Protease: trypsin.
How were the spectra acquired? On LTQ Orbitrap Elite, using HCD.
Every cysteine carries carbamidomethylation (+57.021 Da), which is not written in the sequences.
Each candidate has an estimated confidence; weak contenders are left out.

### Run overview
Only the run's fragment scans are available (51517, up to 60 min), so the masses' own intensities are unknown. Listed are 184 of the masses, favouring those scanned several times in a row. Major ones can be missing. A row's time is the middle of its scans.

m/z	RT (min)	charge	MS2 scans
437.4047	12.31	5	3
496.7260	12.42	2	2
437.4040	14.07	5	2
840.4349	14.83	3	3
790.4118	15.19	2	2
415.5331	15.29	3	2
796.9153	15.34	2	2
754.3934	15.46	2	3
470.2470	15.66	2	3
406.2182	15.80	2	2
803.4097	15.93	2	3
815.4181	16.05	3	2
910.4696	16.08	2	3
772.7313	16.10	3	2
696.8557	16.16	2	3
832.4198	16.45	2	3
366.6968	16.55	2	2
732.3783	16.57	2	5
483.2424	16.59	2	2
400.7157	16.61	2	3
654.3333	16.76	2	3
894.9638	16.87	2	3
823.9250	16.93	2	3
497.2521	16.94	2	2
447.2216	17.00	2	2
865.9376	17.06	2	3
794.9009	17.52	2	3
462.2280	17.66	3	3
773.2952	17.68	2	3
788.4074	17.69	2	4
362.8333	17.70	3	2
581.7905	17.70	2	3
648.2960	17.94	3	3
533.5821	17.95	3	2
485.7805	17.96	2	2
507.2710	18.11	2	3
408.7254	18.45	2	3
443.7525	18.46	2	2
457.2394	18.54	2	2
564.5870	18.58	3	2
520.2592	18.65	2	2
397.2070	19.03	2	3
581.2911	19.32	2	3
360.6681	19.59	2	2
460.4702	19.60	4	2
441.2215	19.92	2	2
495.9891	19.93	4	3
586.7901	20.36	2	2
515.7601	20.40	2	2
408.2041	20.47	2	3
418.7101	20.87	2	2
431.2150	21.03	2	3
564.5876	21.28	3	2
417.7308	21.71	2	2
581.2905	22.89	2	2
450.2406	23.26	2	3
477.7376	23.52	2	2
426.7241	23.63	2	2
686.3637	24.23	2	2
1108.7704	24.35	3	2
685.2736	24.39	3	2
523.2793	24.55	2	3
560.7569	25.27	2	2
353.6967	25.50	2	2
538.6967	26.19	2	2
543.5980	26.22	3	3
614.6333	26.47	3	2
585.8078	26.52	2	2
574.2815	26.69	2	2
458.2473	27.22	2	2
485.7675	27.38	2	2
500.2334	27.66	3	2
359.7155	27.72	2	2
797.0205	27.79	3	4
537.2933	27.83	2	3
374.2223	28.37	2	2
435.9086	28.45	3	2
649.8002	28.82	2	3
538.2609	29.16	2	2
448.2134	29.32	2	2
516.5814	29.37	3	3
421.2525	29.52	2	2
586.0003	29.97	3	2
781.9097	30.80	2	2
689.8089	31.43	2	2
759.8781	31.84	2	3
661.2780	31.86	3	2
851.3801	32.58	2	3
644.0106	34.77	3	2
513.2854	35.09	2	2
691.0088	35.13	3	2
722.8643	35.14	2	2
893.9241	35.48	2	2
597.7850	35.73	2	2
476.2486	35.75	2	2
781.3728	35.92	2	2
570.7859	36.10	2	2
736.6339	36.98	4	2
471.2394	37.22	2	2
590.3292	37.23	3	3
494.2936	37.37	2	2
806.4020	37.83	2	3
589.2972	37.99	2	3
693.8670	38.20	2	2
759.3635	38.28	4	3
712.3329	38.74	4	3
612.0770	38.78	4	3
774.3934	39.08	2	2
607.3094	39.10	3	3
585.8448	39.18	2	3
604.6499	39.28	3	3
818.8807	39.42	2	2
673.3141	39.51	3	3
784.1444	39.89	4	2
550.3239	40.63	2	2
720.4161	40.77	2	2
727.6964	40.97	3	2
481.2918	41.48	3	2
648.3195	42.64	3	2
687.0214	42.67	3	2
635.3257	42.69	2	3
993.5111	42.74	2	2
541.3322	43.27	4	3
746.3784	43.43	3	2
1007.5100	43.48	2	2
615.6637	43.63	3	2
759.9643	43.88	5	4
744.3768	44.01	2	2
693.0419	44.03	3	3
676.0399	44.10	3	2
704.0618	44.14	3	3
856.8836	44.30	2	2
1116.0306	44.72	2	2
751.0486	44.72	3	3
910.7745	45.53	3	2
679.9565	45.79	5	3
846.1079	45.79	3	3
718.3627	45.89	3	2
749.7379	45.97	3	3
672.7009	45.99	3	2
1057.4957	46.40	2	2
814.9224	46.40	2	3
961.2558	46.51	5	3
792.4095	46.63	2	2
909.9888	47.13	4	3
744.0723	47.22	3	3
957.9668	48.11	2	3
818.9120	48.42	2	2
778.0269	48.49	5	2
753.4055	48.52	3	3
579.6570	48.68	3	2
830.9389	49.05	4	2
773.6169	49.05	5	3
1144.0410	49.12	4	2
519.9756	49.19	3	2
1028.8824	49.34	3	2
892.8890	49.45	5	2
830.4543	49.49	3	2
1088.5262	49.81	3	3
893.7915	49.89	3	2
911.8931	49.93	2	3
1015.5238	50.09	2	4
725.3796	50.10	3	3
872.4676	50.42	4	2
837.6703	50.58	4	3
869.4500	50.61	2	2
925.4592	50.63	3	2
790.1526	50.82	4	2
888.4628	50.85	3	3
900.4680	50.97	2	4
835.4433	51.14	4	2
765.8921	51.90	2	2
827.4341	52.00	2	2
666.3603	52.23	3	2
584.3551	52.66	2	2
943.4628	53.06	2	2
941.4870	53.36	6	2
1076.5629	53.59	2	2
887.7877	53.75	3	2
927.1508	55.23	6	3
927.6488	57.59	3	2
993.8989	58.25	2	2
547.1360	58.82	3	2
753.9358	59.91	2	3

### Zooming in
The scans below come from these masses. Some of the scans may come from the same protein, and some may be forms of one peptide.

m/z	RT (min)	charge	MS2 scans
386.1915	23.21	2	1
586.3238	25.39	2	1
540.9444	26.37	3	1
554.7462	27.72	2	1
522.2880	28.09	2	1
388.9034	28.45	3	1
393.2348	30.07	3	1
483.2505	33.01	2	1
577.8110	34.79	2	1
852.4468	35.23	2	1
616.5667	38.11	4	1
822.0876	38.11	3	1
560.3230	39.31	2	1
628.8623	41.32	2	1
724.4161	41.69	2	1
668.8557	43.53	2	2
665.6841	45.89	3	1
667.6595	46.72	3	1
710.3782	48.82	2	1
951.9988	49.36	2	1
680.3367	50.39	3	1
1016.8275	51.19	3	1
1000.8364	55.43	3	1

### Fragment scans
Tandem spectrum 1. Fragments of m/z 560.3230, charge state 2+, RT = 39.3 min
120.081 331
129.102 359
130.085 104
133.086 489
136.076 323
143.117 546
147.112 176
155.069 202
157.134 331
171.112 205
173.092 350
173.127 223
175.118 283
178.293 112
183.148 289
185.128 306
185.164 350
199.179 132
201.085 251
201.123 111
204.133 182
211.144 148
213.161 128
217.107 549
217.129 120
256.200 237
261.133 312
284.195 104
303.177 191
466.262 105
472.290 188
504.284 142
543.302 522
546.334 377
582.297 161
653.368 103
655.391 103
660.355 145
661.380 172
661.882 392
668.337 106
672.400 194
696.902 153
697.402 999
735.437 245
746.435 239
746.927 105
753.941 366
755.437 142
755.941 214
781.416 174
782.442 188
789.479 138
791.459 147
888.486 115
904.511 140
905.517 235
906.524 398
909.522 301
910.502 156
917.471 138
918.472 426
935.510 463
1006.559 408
Peptide candidates:
1. IAAEGLVFATK: 0.80
2. anything else: 0.20
Interpreted peaks:
- y1, 147.11
- y4, 466.26
- y7, 735.44
- y9, 935.51
- y10, 1006.56
- b2, 185.13
- y1-18, 129.10
- y1-17, 130.09
- y6-17, 661.38
- y9-17, 918.47
- a2, 157.13
- immonium F, 120.08

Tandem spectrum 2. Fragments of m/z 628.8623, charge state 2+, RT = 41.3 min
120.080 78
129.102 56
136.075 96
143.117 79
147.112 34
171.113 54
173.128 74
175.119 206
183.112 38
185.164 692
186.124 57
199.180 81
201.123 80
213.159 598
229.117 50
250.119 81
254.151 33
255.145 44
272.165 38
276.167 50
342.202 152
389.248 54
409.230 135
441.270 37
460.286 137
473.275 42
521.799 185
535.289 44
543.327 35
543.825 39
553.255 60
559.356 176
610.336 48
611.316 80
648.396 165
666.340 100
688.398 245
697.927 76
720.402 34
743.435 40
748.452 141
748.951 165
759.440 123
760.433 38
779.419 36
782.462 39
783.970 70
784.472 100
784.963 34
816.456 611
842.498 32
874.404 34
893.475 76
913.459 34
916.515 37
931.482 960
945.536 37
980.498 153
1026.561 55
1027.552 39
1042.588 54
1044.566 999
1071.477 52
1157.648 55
Peptide candidates:
1. VLLDGAEVALTR: 0.99
Interpreted peaks:
- y1, 175.12
- y2, 276.17
- y3, 389.25
- y4, 460.29
- y5, 559.36
- y6, 688.40
- y7, 759.44
- y8, 816.46
- y9, 931.48
- y10, 1044.57
- y11, 1157.65
- b2, 213.16
- b4, 441.27
- y10-18, 1026.56
- a2, 185.16
- int. VA-28, 143.12
- int. VA, 171.11
- int. LD-28, 201.12
- int. LD, 229.12
- int. LLD, 342.20

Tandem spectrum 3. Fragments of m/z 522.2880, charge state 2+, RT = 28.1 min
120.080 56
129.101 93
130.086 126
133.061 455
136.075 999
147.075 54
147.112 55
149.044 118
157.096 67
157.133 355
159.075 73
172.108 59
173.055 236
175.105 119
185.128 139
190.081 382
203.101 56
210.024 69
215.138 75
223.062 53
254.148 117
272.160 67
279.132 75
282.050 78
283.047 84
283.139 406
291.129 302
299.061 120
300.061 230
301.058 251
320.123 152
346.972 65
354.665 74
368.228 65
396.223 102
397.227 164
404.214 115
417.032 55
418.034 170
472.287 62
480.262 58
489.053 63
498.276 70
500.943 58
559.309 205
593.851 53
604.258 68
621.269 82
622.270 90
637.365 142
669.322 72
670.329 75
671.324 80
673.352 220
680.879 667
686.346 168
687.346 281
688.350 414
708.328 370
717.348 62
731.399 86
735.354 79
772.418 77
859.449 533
Peptide candidates:
1. AISVNPVDTK: 0.99
Interpreted peaks:
- y1, 147.11
- y5, 559.31
- y6, 673.35
- y7, 772.42
- y8, 859.45
- b2, 185.13
- b3, 272.16
- y1-18, 129.10
- y1-17, 130.09
- b3-18, 254.15
- a2, 157.13

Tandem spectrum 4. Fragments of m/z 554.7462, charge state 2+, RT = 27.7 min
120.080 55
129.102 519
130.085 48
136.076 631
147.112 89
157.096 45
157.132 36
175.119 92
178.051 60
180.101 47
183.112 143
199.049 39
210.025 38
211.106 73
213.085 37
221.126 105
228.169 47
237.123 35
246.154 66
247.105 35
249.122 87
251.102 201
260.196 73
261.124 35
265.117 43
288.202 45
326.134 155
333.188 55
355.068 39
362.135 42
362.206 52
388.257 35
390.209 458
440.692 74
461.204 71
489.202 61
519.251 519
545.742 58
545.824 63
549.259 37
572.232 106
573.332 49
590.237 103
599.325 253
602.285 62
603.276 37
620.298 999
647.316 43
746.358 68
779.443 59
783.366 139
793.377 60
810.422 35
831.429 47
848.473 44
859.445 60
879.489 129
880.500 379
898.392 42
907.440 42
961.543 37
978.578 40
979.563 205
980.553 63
Peptide candidates:
1. [Gln->pyro-Glu]-QVDYTEGSAR: 0.99
Interpreted peaks:
- y1, 175.12
- y2, 246.15
- y3, 333.19
- y4, 390.21
- y5, 519.25
- y6, 620.30
- y7, 783.37
- y8, 898.39
- b2, 211.11
- b3, 326.13
- b4, 489.20
- b5, 590.24
- y6-18, 602.29
- y6-17, 603.28
- y8-18(2+), 440.69
- b5-18, 572.23
- a2, 183.11
- a4, 461.20
- precursor-18(2+), 545.74
- int. YT-28, 237.12
- int. YT-18, 247.11
- int. YT, 265.12
- immonium Y, 136.08

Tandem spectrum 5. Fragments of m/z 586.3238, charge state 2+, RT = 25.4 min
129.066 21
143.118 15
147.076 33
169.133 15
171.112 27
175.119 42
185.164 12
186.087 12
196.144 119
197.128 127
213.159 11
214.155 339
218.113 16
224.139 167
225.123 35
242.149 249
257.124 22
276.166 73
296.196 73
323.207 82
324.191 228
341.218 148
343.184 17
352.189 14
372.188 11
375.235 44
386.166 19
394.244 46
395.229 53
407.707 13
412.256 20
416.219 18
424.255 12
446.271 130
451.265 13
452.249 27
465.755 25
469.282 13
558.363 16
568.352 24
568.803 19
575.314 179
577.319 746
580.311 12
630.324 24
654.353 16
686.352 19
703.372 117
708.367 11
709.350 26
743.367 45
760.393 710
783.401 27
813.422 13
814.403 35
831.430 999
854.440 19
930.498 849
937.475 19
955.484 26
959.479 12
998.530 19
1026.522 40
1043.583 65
Peptide candidates:
1. QLVAGQEAVTR: 0.99
Interpreted peaks:
- y1, 175.12
- y2, 276.17
- y3, 375.24
- y4, 446.27
- y5, 575.31
- y6, 703.37
- y6(2+), 352.19
- y7, 760.39
- y8, 831.43
- y8(2+), 416.22
- y9, 930.50
- y9(2+), 465.76
- y10, 1043.58
- b2, 242.15
- b3, 341.22
- b4, 412.26
- y6-17, 686.35
- y6-18(2+), 343.18
- y7-17, 743.37
- y7-17(2+), 372.19
- y8-18, 813.42
- y8-17, 814.40
- y8-17(2+), 407.71
- b2-18, 224.14
- b2-17, 225.12
- b3-18, 323.21
- b3-17, 324.19
- b4-18, 394.24
- b4-17, 395.23
- b5-18, 451.27
- b5-17, 452.25
- b6-17, 580.31
- b7-18, 708.37
- b7-17, 709.35
- a2, 214.16
- precursor-18(2+), 577.32
- int. AG, 129.07
- int. VA-28, 143.12
- int. VA, 171.11
- int. LV-28, 185.16
- int. GQ, 186.09
- int. LV, 213.16
- int. AGQ, 257.12
- int. AGQE, 386.17

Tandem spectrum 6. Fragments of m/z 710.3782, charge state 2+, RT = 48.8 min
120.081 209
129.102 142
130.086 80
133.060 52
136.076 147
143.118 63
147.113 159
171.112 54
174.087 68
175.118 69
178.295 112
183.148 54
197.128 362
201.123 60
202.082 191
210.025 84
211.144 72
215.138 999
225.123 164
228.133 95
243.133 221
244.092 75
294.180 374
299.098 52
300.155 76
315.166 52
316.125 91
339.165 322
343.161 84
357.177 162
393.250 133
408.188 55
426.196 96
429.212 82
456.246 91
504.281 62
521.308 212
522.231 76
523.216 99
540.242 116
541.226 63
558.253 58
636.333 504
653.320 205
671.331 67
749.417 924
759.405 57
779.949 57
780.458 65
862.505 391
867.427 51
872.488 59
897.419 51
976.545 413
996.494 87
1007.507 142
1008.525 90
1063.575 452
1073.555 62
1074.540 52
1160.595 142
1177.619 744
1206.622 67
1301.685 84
Peptide candidates:
1. EINSNILDQVFK: 0.99
Interpreted peaks:
- y1, 147.11
- y2, 294.18
- y3, 393.25
- y4, 521.31
- y5, 636.33
- y6, 749.42
- y7, 862.51
- y8, 976.55
- y9, 1063.58
- y10, 1177.62
- b2, 243.13
- b3, 357.18
- b5, 558.25
- b6, 671.33
- y1-18, 129.10
- y1-17, 130.09
- y4-17, 504.28
- y10-17, 1160.60
- b2-18, 225.12
- b3-18, 339.17
- b4-18, 426.20
- b5-18, 540.24
- b5-17, 541.23
- b6-18, 653.32
- a2, 215.14
- int. NS-28, 174.09
- int. NS, 202.08
- int. IN, 228.13
- int. DQ, 244.09
- int. INS, 315.17
- int. NSN, 316.13
- int. DQV, 343.16
- int. NILD, 456.25
- immonium F, 120.08

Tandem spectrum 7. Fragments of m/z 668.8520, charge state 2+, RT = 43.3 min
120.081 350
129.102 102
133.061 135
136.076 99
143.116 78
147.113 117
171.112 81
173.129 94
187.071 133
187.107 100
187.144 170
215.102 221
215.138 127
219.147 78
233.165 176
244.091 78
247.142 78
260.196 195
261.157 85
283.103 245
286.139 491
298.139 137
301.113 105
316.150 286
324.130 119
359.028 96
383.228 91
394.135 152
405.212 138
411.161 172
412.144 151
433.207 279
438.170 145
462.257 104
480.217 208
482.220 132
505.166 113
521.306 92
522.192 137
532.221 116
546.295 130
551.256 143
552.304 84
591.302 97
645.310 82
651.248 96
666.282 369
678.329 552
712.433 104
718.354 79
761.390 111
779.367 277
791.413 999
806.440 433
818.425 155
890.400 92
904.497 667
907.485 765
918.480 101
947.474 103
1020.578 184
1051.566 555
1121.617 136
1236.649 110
Peptide candidates:
1. ADVFIISESDIK: 0.99
Interpreted peaks:
- y1, 147.11
- y2, 260.20
- y4, 462.26
- y5, 591.30
- y6, 678.33
- y7, 791.41
- y8, 904.50
- y9, 1051.57
- b2, 187.07
- b3, 286.14
- b4, 433.21
- b5, 546.30
- y1-18, 129.10
- a4, 405.21
- int. SDI-18, 298.14
- int. SDI, 316.15
- immonium F, 120.08

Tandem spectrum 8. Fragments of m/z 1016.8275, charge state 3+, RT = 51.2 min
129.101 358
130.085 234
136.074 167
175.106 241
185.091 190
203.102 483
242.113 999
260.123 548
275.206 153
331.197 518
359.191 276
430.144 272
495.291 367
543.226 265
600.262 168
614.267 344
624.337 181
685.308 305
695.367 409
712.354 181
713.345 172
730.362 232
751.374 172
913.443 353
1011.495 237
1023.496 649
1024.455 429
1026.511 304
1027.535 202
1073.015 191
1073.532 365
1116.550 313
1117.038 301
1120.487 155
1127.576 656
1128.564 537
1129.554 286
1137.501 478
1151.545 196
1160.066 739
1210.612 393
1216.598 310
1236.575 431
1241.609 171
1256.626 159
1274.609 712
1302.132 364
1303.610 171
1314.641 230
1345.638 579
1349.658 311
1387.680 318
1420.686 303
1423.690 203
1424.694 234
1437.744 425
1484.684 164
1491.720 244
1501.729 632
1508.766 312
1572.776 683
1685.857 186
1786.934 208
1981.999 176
Peptide candidates:
1. TTGVSGNLSSVGSDTLANLM[Oxidation]TLW[Dioxidation]AEGYKK: 0.90
Interpreted peaks:
- y2, 275.21
- y4, 495.29
- y5, 624.34
- y6, 695.37
- y7, 913.44
- y8, 1026.51
- y9, 1127.58
- y10, 1274.61
- y11, 1387.68
- y12, 1501.73
- y12(2+), 751.37
- y13, 1572.78
- y14, 1685.86
- y15, 1786.93
- y18(2+), 1023.50
- y19(2+), 1073.02
- y20(2+), 1116.55
- y21(2+), 1160.07
- y22(2+), 1216.60
- y24(2+), 1302.13
- y25(2+), 1345.64
- y27(2+), 1423.69
- b2, 203.10
- b3, 260.12
- b4, 359.19
- b8, 730.36
- y1-18, 129.10
- y1-17, 130.09
- y10-64, 1210.61
- y12-17, 1484.68
- y13-64, 1508.77
- y21-17(2+), 1151.55
- b2-18, 185.09
- b3-18, 242.11
- b7-17, 600.26
- b8-18, 712.35
- b8-17, 713.35
- b13-18, 1129.55
- a2, 175.11
- a4, 331.20
- immonium Y, 136.07

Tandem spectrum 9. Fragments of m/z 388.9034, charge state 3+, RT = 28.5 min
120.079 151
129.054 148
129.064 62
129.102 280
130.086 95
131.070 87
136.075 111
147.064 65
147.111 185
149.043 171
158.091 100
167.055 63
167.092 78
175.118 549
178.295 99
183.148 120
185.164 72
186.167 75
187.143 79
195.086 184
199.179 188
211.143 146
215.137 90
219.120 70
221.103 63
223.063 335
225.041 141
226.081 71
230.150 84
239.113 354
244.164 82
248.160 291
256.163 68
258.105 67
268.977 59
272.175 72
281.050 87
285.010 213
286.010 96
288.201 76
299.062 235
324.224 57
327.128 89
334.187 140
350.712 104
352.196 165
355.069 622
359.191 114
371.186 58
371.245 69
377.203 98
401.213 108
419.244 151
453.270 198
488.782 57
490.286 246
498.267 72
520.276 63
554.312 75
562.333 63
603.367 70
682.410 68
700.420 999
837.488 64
Peptide candidates:
1. ILTHPIIETK: 0.99
Interpreted peaks:
- y1, 147.11
- y2, 248.16
- y3, 377.20
- y4, 490.29
- y5, 603.37
- y6, 700.42
- y6(2+), 350.71
- y7, 837.49
- y7(2+), 419.24
- b5, 562.33
- y1-18, 129.10
- y1-17, 130.09
- y2-18, 230.15
- y3-18, 359.19
- y6-18, 682.41
- a2, 199.18
- int. LTH-18, 334.19
- int. LTH, 352.20
- int. PIIE, 453.27

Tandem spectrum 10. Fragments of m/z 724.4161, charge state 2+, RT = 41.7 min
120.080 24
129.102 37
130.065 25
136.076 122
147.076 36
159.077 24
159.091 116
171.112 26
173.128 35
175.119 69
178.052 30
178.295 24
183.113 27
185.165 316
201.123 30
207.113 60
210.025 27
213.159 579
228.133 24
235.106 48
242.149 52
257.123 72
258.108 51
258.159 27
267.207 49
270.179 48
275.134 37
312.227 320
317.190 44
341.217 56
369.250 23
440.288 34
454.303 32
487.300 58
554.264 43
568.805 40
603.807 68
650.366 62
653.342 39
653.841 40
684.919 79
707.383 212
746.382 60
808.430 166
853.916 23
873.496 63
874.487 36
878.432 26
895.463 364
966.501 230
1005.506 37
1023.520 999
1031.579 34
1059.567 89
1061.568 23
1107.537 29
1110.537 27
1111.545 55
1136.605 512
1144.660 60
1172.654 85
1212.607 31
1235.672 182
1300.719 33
Peptide candidates:
1. VLVLGASTGYGLAAR: 0.99
Interpreted peaks:
- y1, 175.12
- y3, 317.19
- y5, 487.30
- y6, 650.37
- y7, 707.38
- y8, 808.43
- y9, 895.46
- y10, 966.50
- y11, 1023.52
- y12, 1136.61
- y12(2+), 568.81
- y13, 1235.67
- b2, 213.16
- b3, 312.23
- y9-17, 878.43
- y11-18, 1005.51
- a2, 185.17
- int. AS, 159.08
- int. LG, 171.11
- int. LGA, 242.15
- int. VLG, 270.18
- int. VLGA, 341.22
- immonium Y, 136.08

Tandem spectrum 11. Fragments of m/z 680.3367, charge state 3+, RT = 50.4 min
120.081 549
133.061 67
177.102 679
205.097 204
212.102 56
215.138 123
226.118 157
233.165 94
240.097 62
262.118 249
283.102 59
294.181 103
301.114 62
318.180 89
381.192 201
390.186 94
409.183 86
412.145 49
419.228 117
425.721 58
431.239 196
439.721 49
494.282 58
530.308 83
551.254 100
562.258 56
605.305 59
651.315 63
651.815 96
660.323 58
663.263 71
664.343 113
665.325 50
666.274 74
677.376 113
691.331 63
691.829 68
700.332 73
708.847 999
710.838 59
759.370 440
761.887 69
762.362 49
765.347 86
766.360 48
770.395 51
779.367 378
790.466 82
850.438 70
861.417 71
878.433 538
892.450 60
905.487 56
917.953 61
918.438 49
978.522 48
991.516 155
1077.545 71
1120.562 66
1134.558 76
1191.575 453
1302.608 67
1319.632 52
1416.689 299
Peptide candidates:
1. GFGFITPQGGGDDLFVHFK: 0.99
Interpreted peaks:
- y2, 294.18
- y3, 431.24
- y4, 530.31
- y5, 677.38
- y6, 790.47
- y7, 905.49
- y9, 1077.55
- y10, 1134.56
- y11, 1191.58
- y12, 1319.63
- y12(2+), 660.32
- y13, 1416.69
- y13(2+), 708.85
- y14(2+), 759.37
- y17(2+), 917.95
- b2, 205.10
- b3, 262.12
- b4, 409.18
- y12-17, 1302.61
- y12-18(2+), 651.32
- y12-17(2+), 651.82
- y13-17(2+), 700.33
- b6-18, 605.31
- a2, 177.10
- a4, 381.19
- int. IT, 215.14
- int. PQ, 226.12
- int. GFI, 318.18
- int. GFIT, 419.23
- immonium F, 120.08

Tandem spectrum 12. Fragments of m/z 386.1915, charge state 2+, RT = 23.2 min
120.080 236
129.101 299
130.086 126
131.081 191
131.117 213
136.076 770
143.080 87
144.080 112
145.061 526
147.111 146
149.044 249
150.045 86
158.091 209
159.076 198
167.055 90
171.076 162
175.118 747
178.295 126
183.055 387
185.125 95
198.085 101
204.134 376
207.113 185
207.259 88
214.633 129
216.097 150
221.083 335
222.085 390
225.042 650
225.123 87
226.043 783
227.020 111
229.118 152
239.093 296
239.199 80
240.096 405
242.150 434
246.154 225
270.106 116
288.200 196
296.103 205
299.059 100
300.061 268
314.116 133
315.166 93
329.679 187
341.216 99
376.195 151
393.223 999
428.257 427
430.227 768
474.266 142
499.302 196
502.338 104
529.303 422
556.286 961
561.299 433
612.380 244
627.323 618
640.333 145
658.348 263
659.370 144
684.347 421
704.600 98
Peptide candidates:
1. SGAYFAR: 0.99
Interpreted peaks:
- y1, 175.12
- y2, 246.15
- y3, 393.22
- y4, 556.29
- y5, 627.32
- y6, 684.35
- b2, 145.06
- b3, 216.10
- y1-17, 158.09
- y3-17, 376.20
- b3-18, 198.09
- immonium F, 120.08
- immonium Y, 136.08

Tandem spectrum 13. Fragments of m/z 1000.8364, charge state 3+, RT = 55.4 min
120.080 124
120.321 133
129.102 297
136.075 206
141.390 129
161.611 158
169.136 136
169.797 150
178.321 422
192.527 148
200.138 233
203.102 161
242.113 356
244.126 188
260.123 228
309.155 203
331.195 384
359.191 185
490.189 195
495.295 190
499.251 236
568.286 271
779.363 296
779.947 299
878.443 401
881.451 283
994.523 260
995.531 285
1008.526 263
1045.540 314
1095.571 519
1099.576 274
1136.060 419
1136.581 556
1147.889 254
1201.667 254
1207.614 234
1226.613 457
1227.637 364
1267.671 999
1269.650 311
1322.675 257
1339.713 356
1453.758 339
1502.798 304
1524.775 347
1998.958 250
Compared with scan 8, the neutral mass is about 47.97 Da lighter. Recurring here: that scan's b2, b3, b4 and y4. Moved by the same mass, divided by the ion's charge: scan 8's y10 to 1226.61, y11 to 1339.71, y12 to 1453.76, y13 to 1524.78, y21(2+) to 1136.06.
Peptide candidates:
1. TTGVSGNLSSVGSDTLANLMTLWAEGYKK: 0.90
Interpreted peaks:
- y4, 495.30
- y7, 881.45
- y8, 994.52
- y9, 1095.57
- y10, 1226.61
- y11, 1339.71
- y12, 1453.76
- y13, 1524.78
- y21(2+), 1136.06
- b2, 203.10
- b3, 260.12
- b4, 359.19
- y1-18, 129.10
- y11-17, 1322.68
- y24-17(2+), 1269.65
- b3-18, 242.11
- a4, 331.20
- int. GVS, 244.13
- immonium Y, 136.08
- y8 13C, 995.53

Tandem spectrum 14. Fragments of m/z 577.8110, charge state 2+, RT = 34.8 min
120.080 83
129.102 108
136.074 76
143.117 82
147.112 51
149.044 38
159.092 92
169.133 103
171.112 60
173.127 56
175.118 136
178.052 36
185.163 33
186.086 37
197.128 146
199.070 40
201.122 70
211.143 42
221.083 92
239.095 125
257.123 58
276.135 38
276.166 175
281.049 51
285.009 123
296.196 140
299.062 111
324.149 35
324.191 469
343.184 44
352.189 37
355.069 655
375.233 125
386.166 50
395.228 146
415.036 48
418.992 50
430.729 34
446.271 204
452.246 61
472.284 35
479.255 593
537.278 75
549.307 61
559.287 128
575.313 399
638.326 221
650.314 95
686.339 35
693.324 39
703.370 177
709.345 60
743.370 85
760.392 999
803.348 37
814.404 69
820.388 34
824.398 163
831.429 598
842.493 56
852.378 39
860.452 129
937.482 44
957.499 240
Compared with scan 5, this peptide measures about 17.03 Da lighter. Shared peaks include that scan's y2, y3, y4, y5, y6, y6(2+), y7 and y8. Moved by the same mass: that scan's b3 to 324.19, b4 to 395.23.
Peptide candidates:
1. [Gln->pyro-Glu]-QLVAGQEAVTR: 0.99
Interpreted peaks:
- y1, 175.12
- y2, 276.17
- y3, 375.23
- y4, 446.27
- y5, 575.31
- y6, 703.37
- y6(2+), 352.19
- y7, 760.39
- y8, 831.43
- b3, 324.19
- b4, 395.23
- b5, 452.25
- b7, 709.35
- y6-17, 686.34
- y6-18(2+), 343.18
- y7-17, 743.37
- y8-17, 814.40
- a2, 197.13
- a3, 296.20
- int. VA-28, 143.12
- int. VA, 171.11
- int. VT-28, 173.13
- int. GQ, 186.09
- int. VT, 201.12
- int. AGQ, 257.12
- int. AGQE, 386.17

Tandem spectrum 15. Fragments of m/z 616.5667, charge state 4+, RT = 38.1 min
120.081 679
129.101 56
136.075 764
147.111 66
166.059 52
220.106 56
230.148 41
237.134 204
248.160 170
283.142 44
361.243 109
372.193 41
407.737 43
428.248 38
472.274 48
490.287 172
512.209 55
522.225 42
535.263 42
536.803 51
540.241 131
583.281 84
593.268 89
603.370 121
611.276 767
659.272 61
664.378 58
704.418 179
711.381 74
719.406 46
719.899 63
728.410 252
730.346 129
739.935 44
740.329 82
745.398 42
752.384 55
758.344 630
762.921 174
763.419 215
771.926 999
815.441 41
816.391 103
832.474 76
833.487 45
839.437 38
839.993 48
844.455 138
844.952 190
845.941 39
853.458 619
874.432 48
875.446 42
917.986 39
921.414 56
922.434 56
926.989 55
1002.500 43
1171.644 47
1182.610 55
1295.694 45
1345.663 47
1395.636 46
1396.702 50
Peptide candidates:
1. VHSTDAFYSQRPLEQTIELTK: 0.99
Interpreted peaks:
- y1, 147.11
- y2, 248.16
- y3, 361.24
- y4, 490.29
- y5, 603.37
- y6, 704.42
- y7, 832.47
- y10, 1171.64
- y11(2+), 664.38
- y12(2+), 728.41
- y13(2+), 771.93
- y14(2+), 853.46
- y15(2+), 926.99
- b2, 237.13
- b5, 540.24
- b6, 611.28
- b7, 758.34
- b8, 921.41
- b14(2+), 816.39
- y1-18, 129.10
- y2-18, 230.15
- y4-18, 472.27
- y7-17, 815.44
- y7-18(2+), 407.74
- y12-18(2+), 719.41
- y12-17(2+), 719.90
- y13-18(2+), 762.92
- y13-17(2+), 763.42
- y14-18(2+), 844.46
- y14-17(2+), 844.95
- y15-18(2+), 917.99
- b5-18, 522.23
- b6-18, 593.27
- b7-18, 740.33
- b16-17(2+), 922.43
- a6, 583.28
- a7, 730.35
- int. YSQR, 535.26
- immonium F, 120.08
- immonium Y, 136.08

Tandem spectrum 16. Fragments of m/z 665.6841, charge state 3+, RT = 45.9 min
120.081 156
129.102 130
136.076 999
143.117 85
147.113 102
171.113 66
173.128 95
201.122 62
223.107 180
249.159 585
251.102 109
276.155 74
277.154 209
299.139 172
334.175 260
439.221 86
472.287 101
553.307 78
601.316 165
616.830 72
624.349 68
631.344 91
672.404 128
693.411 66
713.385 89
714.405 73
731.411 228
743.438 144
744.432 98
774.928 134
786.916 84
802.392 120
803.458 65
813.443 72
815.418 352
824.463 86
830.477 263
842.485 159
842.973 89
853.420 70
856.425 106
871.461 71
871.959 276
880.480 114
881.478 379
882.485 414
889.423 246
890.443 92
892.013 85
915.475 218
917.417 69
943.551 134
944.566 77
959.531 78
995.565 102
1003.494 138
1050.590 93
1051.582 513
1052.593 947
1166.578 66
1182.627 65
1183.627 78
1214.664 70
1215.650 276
Peptide candidates:
1. KNEVLFVLYSSNPIDEK: 0.99
Interpreted peaks:
- y1, 147.11
- y2, 276.16
- y5, 601.32
- y7, 802.39
- y8, 889.42
- b6, 731.41
- b7, 830.48
- b8, 943.55
- b8(2+), 472.29
- y1-18, 129.10
- b6-18, 713.39
- b7-17, 813.44
- immonium F, 120.08
- immonium Y, 136.08

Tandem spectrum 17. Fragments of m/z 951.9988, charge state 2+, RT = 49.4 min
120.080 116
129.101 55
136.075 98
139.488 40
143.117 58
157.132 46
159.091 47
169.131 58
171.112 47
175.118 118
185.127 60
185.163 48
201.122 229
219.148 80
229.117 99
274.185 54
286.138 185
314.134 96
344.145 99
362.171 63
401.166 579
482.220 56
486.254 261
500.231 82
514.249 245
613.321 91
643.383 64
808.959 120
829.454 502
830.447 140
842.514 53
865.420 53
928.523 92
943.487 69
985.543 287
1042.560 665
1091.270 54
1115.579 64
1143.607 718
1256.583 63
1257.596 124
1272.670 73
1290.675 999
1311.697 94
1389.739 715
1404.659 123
Peptide candidates:
1. DIDGIVFTGGVGENAALVR: 0.99
Interpreted peaks:
- y1, 175.12
- y2, 274.19
- y6, 643.38
- y8, 829.45
- y9, 928.52
- y10, 985.54
- y11, 1042.56
- y12, 1143.61
- y13, 1290.68
- y14, 1389.74
- b2, 229.12
- b3, 344.15
- b4, 401.17
- b5, 514.25
- b6, 613.32
- y13-18, 1272.67
- a2, 201.12
- a5, 486.25
- precursor-17(2+), 943.49
- int. GI-28, 143.12
- int. AL-28, 157.13
- int. GI, 171.11
- int. AL, 185.13
- int. IDG, 286.14
- immonium F, 120.08

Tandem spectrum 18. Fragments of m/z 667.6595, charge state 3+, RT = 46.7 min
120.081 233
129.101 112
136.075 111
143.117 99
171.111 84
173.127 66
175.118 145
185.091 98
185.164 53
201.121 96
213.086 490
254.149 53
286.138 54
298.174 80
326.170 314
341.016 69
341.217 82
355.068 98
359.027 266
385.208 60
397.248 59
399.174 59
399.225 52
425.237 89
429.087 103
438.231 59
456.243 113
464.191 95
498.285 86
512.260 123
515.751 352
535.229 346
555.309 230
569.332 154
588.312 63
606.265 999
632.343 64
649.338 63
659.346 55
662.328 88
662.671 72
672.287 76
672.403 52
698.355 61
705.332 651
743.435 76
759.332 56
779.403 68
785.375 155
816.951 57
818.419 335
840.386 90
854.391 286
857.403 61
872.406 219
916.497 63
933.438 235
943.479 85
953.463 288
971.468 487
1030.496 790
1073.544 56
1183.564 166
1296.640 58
Peptide candidates:
1. GFGHICISVPDIVAACER: 0.99
Interpreted peaks:
- y1, 175.12
- y3, 464.19
- y4, 535.23
- y5, 606.27
- y6, 705.33
- y7, 818.42
- y8, 933.44
- y9, 1030.50
- y9(2+), 515.75
- b4, 399.17
- b5, 512.26
- b6, 672.29
- b7, 785.38
- b8, 872.41
- b9, 971.47
- b11, 1183.56
- b12, 1296.64
- b13(2+), 698.36
- b8-18, 854.39
- b9-18, 953.46
- a9, 943.48
- int. VA-28, 143.12
- int. VA, 171.11
- int. IS-28, 173.13
- int. PD-28, 185.09
- int. IS, 201.12
- int. PD, 213.09
- int. PDI, 326.17
- int. DIVA, 399.23
- int. VPDI, 425.24
- immonium F, 120.08

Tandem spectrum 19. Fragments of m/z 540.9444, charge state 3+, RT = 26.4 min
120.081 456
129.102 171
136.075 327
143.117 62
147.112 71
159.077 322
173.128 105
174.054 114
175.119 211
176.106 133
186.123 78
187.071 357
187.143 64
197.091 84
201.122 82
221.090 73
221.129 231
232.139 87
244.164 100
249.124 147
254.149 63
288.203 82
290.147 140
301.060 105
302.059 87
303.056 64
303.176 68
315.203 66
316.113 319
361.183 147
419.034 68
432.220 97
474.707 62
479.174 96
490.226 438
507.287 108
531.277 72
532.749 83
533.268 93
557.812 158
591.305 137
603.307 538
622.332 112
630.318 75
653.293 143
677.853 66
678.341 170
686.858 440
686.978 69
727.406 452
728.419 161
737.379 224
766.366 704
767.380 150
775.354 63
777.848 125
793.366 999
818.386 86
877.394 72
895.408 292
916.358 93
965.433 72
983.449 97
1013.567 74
Peptide candidates:
1. FTEETTGKPLQVDR: 0.99
Interpreted peaks:
- y1, 175.12
- y2, 290.15
- y6, 727.41
- y9, 1013.57
- y9(2+), 507.29
- y10(2+), 557.81
- y11(2+), 622.33
- y12(2+), 686.86
- y13(2+), 737.38
- b2, 249.12
- y12-18(2+), 677.85
- y12-17(2+), 678.34
- b8-17, 877.39
- a2, 221.13
- immonium F, 120.08

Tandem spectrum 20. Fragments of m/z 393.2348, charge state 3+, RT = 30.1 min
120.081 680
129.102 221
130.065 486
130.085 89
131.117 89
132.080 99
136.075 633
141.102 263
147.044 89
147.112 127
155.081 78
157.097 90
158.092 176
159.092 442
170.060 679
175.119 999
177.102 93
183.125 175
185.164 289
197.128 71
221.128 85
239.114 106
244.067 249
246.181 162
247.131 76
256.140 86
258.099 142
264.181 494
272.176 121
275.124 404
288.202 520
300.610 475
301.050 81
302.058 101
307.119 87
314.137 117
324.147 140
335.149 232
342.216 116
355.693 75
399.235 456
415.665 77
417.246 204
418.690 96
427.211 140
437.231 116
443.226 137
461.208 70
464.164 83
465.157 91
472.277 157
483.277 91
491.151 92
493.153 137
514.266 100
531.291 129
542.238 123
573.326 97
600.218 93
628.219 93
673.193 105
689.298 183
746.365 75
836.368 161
Peptide candidates:
1. LVAALHTPEVK: 0.90
Interpreted peaks:
- y1, 147.11
- y2, 246.18
- y4, 472.28
- y5, 573.33
- y6(2+), 355.69
- y9(2+), 483.28
- y1-18, 129.10
- y1-17, 130.09
- a2, 185.16

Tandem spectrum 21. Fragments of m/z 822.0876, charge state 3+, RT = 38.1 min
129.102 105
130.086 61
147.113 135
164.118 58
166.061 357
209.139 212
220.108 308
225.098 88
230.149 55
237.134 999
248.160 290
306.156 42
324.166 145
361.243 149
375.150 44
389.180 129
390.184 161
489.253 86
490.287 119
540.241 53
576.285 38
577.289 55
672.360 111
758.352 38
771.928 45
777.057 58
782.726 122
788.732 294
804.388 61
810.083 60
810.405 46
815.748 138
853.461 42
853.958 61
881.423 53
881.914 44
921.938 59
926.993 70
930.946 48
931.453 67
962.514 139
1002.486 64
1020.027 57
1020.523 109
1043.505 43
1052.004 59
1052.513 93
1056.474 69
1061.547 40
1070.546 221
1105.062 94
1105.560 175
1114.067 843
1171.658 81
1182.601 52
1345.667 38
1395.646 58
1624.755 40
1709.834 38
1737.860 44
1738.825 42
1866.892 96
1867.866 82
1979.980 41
Peptide candidates:
1. VHSTDAFYSQRPLEQTIELTK isolated at M+1: 0.99
Interpreted peaks:
- y1, 147.11
- y2, 248.16
- y3, 361.24
- y4, 490.29
- y10, 1171.66
- y13(2+), 771.93
- y14(2+), 853.46
- y15(2+), 926.99
- y16(2+), 962.51
- y17(2+), 1020.03
- y18(2+), 1070.55
- y19(2+), 1114.07
- y20(2+), 1182.60
- y20(3+), 788.73
- b2, 237.13
- b3, 324.17
- b5, 540.24
- b7, 758.35
- b16(2+), 930.95
- b18(2+), 1052.00
- y1-18, 129.10
- y1-17, 130.09
- y2-18, 230.15
- y18-18(2+), 1061.55
- y19-18(2+), 1105.06
- y19-17(2+), 1105.56
- b3-18, 306.16
- b16-18(2+), 921.94
- b18-17(2+), 1043.51
- a2, 209.14
- precursor-18(3+), 815.75
- int. HS, 225.10
- int. STDA, 375.15
- y14(2+) 13C, 853.96
- b16(2+) 13C, 931.45
- y17(2+) 13C, 1020.52
- b18(2+) 13C, 1052.51

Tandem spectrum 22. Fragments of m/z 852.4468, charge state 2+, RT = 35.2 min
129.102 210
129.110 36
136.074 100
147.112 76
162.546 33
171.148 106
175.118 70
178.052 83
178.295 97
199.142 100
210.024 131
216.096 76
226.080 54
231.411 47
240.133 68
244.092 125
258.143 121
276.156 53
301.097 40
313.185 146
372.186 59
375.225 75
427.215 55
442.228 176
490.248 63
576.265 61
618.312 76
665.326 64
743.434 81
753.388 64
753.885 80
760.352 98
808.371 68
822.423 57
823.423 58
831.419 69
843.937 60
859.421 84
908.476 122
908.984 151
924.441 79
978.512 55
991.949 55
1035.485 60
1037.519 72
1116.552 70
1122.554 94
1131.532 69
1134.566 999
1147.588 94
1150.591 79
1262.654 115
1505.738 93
Peptide candidates:
1. VVNEKPLSEFADVEK: 0.99
Interpreted peaks:
- y1, 147.11
- y2, 276.16
- y3, 375.23
- y4, 490.25
- y8, 924.44
- y9, 1037.52
- y10, 1134.57
- y11, 1262.65
- y13, 1505.74
- y13(2+), 753.39
- b2, 199.14
- b3, 313.19
- b4, 442.23
- b12(2+), 665.33
- y1-18, 129.10
- y2-18, 258.14
- y10-18, 1116.55
- b9-18, 978.51
- a2, 171.15
- precursor-17(2+), 843.94
- int. NE-28, 216.10
- int. NE-18, 226.08
- int. NE, 244.09
- int. NEK, 372.19
- int. PLSE, 427.22
- y13(2+) 13C, 753.89

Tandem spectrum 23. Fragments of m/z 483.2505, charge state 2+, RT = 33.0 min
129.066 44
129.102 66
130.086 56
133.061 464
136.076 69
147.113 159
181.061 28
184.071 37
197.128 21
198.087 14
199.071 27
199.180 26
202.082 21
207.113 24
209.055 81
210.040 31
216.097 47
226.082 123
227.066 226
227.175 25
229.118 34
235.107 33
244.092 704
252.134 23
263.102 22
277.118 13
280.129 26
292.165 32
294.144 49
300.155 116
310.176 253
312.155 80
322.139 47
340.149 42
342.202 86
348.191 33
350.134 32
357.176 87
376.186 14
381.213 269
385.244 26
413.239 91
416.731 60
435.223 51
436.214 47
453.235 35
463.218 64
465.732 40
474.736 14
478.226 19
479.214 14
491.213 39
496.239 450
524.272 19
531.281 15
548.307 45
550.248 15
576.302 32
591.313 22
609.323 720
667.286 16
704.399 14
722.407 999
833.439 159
Peptide candidates:
1. DQLLDAYK: 0.99
Interpreted peaks:
- y1, 147.11
- y2, 310.18
- y3, 381.21
- y4, 496.24
- y5, 609.32
- y6, 722.41
- b2, 244.09
- b3, 357.18
- y1-18, 129.10
- y1-17, 130.09
- y2-18, 292.17
- y4-18, 478.23
- y4-17, 479.21
- y5-18, 591.31
- y6-18, 704.40
- y7-17, 833.44
- y7-18(2+), 416.73
- b2-18, 226.08
- b2-17, 227.07
- b3-17, 340.15
- b4-17, 453.24
- a2, 216.10
- precursor-17(2+), 474.74
- int. LL-28, 199.18
- int. AY-28, 207.11
- int. LL, 227.18
- int. LD, 229.12
- int. AY, 235.11
- int. LDA, 300.16
- int. LLD, 342.20
- int. DAY, 350.13
- int. LLDA, 413.24
- int. LDAY, 463.22
- immonium Y, 136.08

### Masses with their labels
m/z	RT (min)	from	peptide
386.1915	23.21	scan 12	SGAYFAR
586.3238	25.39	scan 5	QLVAGQEAVTR
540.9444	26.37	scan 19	FTEETTGKPLQVDR
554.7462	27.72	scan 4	[Gln->pyro-Glu]-QVDYTEGSAR
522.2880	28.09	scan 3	AISVNPVDTK
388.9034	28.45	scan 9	ILTHPIIETK
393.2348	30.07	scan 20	LVAALHTPEVK
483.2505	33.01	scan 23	DQLLDAYK
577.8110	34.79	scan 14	[Gln->pyro-Glu]-QLVAGQEAVTR
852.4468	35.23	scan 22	VVNEKPLSEFADVEK
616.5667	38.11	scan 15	VHSTDAFYSQRPLEQTIELTK
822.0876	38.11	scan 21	VHSTDAFYSQRPLEQTIELTK isolated at M+1
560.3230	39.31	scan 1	IAAEGLVFATK (uncertain)
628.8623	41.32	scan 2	VLLDGAEVALTR
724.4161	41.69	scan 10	VLVLGASTGYGLAAR
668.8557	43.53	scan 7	ADVFIISESDIK
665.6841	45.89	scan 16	KNEVLFVLYSSNPIDEK
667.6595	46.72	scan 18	GFGHICISVPDIVAACER
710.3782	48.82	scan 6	EINSNILDQVFK
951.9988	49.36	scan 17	DIDGIVFTGGVGENAALVR
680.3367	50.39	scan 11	GFGFITPQGGGDDLFVHFK
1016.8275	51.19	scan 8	TTGVSGNLSSVGSDTLANLM[Oxidation]TLW[Dioxidation]AEGYKK
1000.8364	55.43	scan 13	TTGVSGNLSSVGSDTLANLMTLWAEGYKK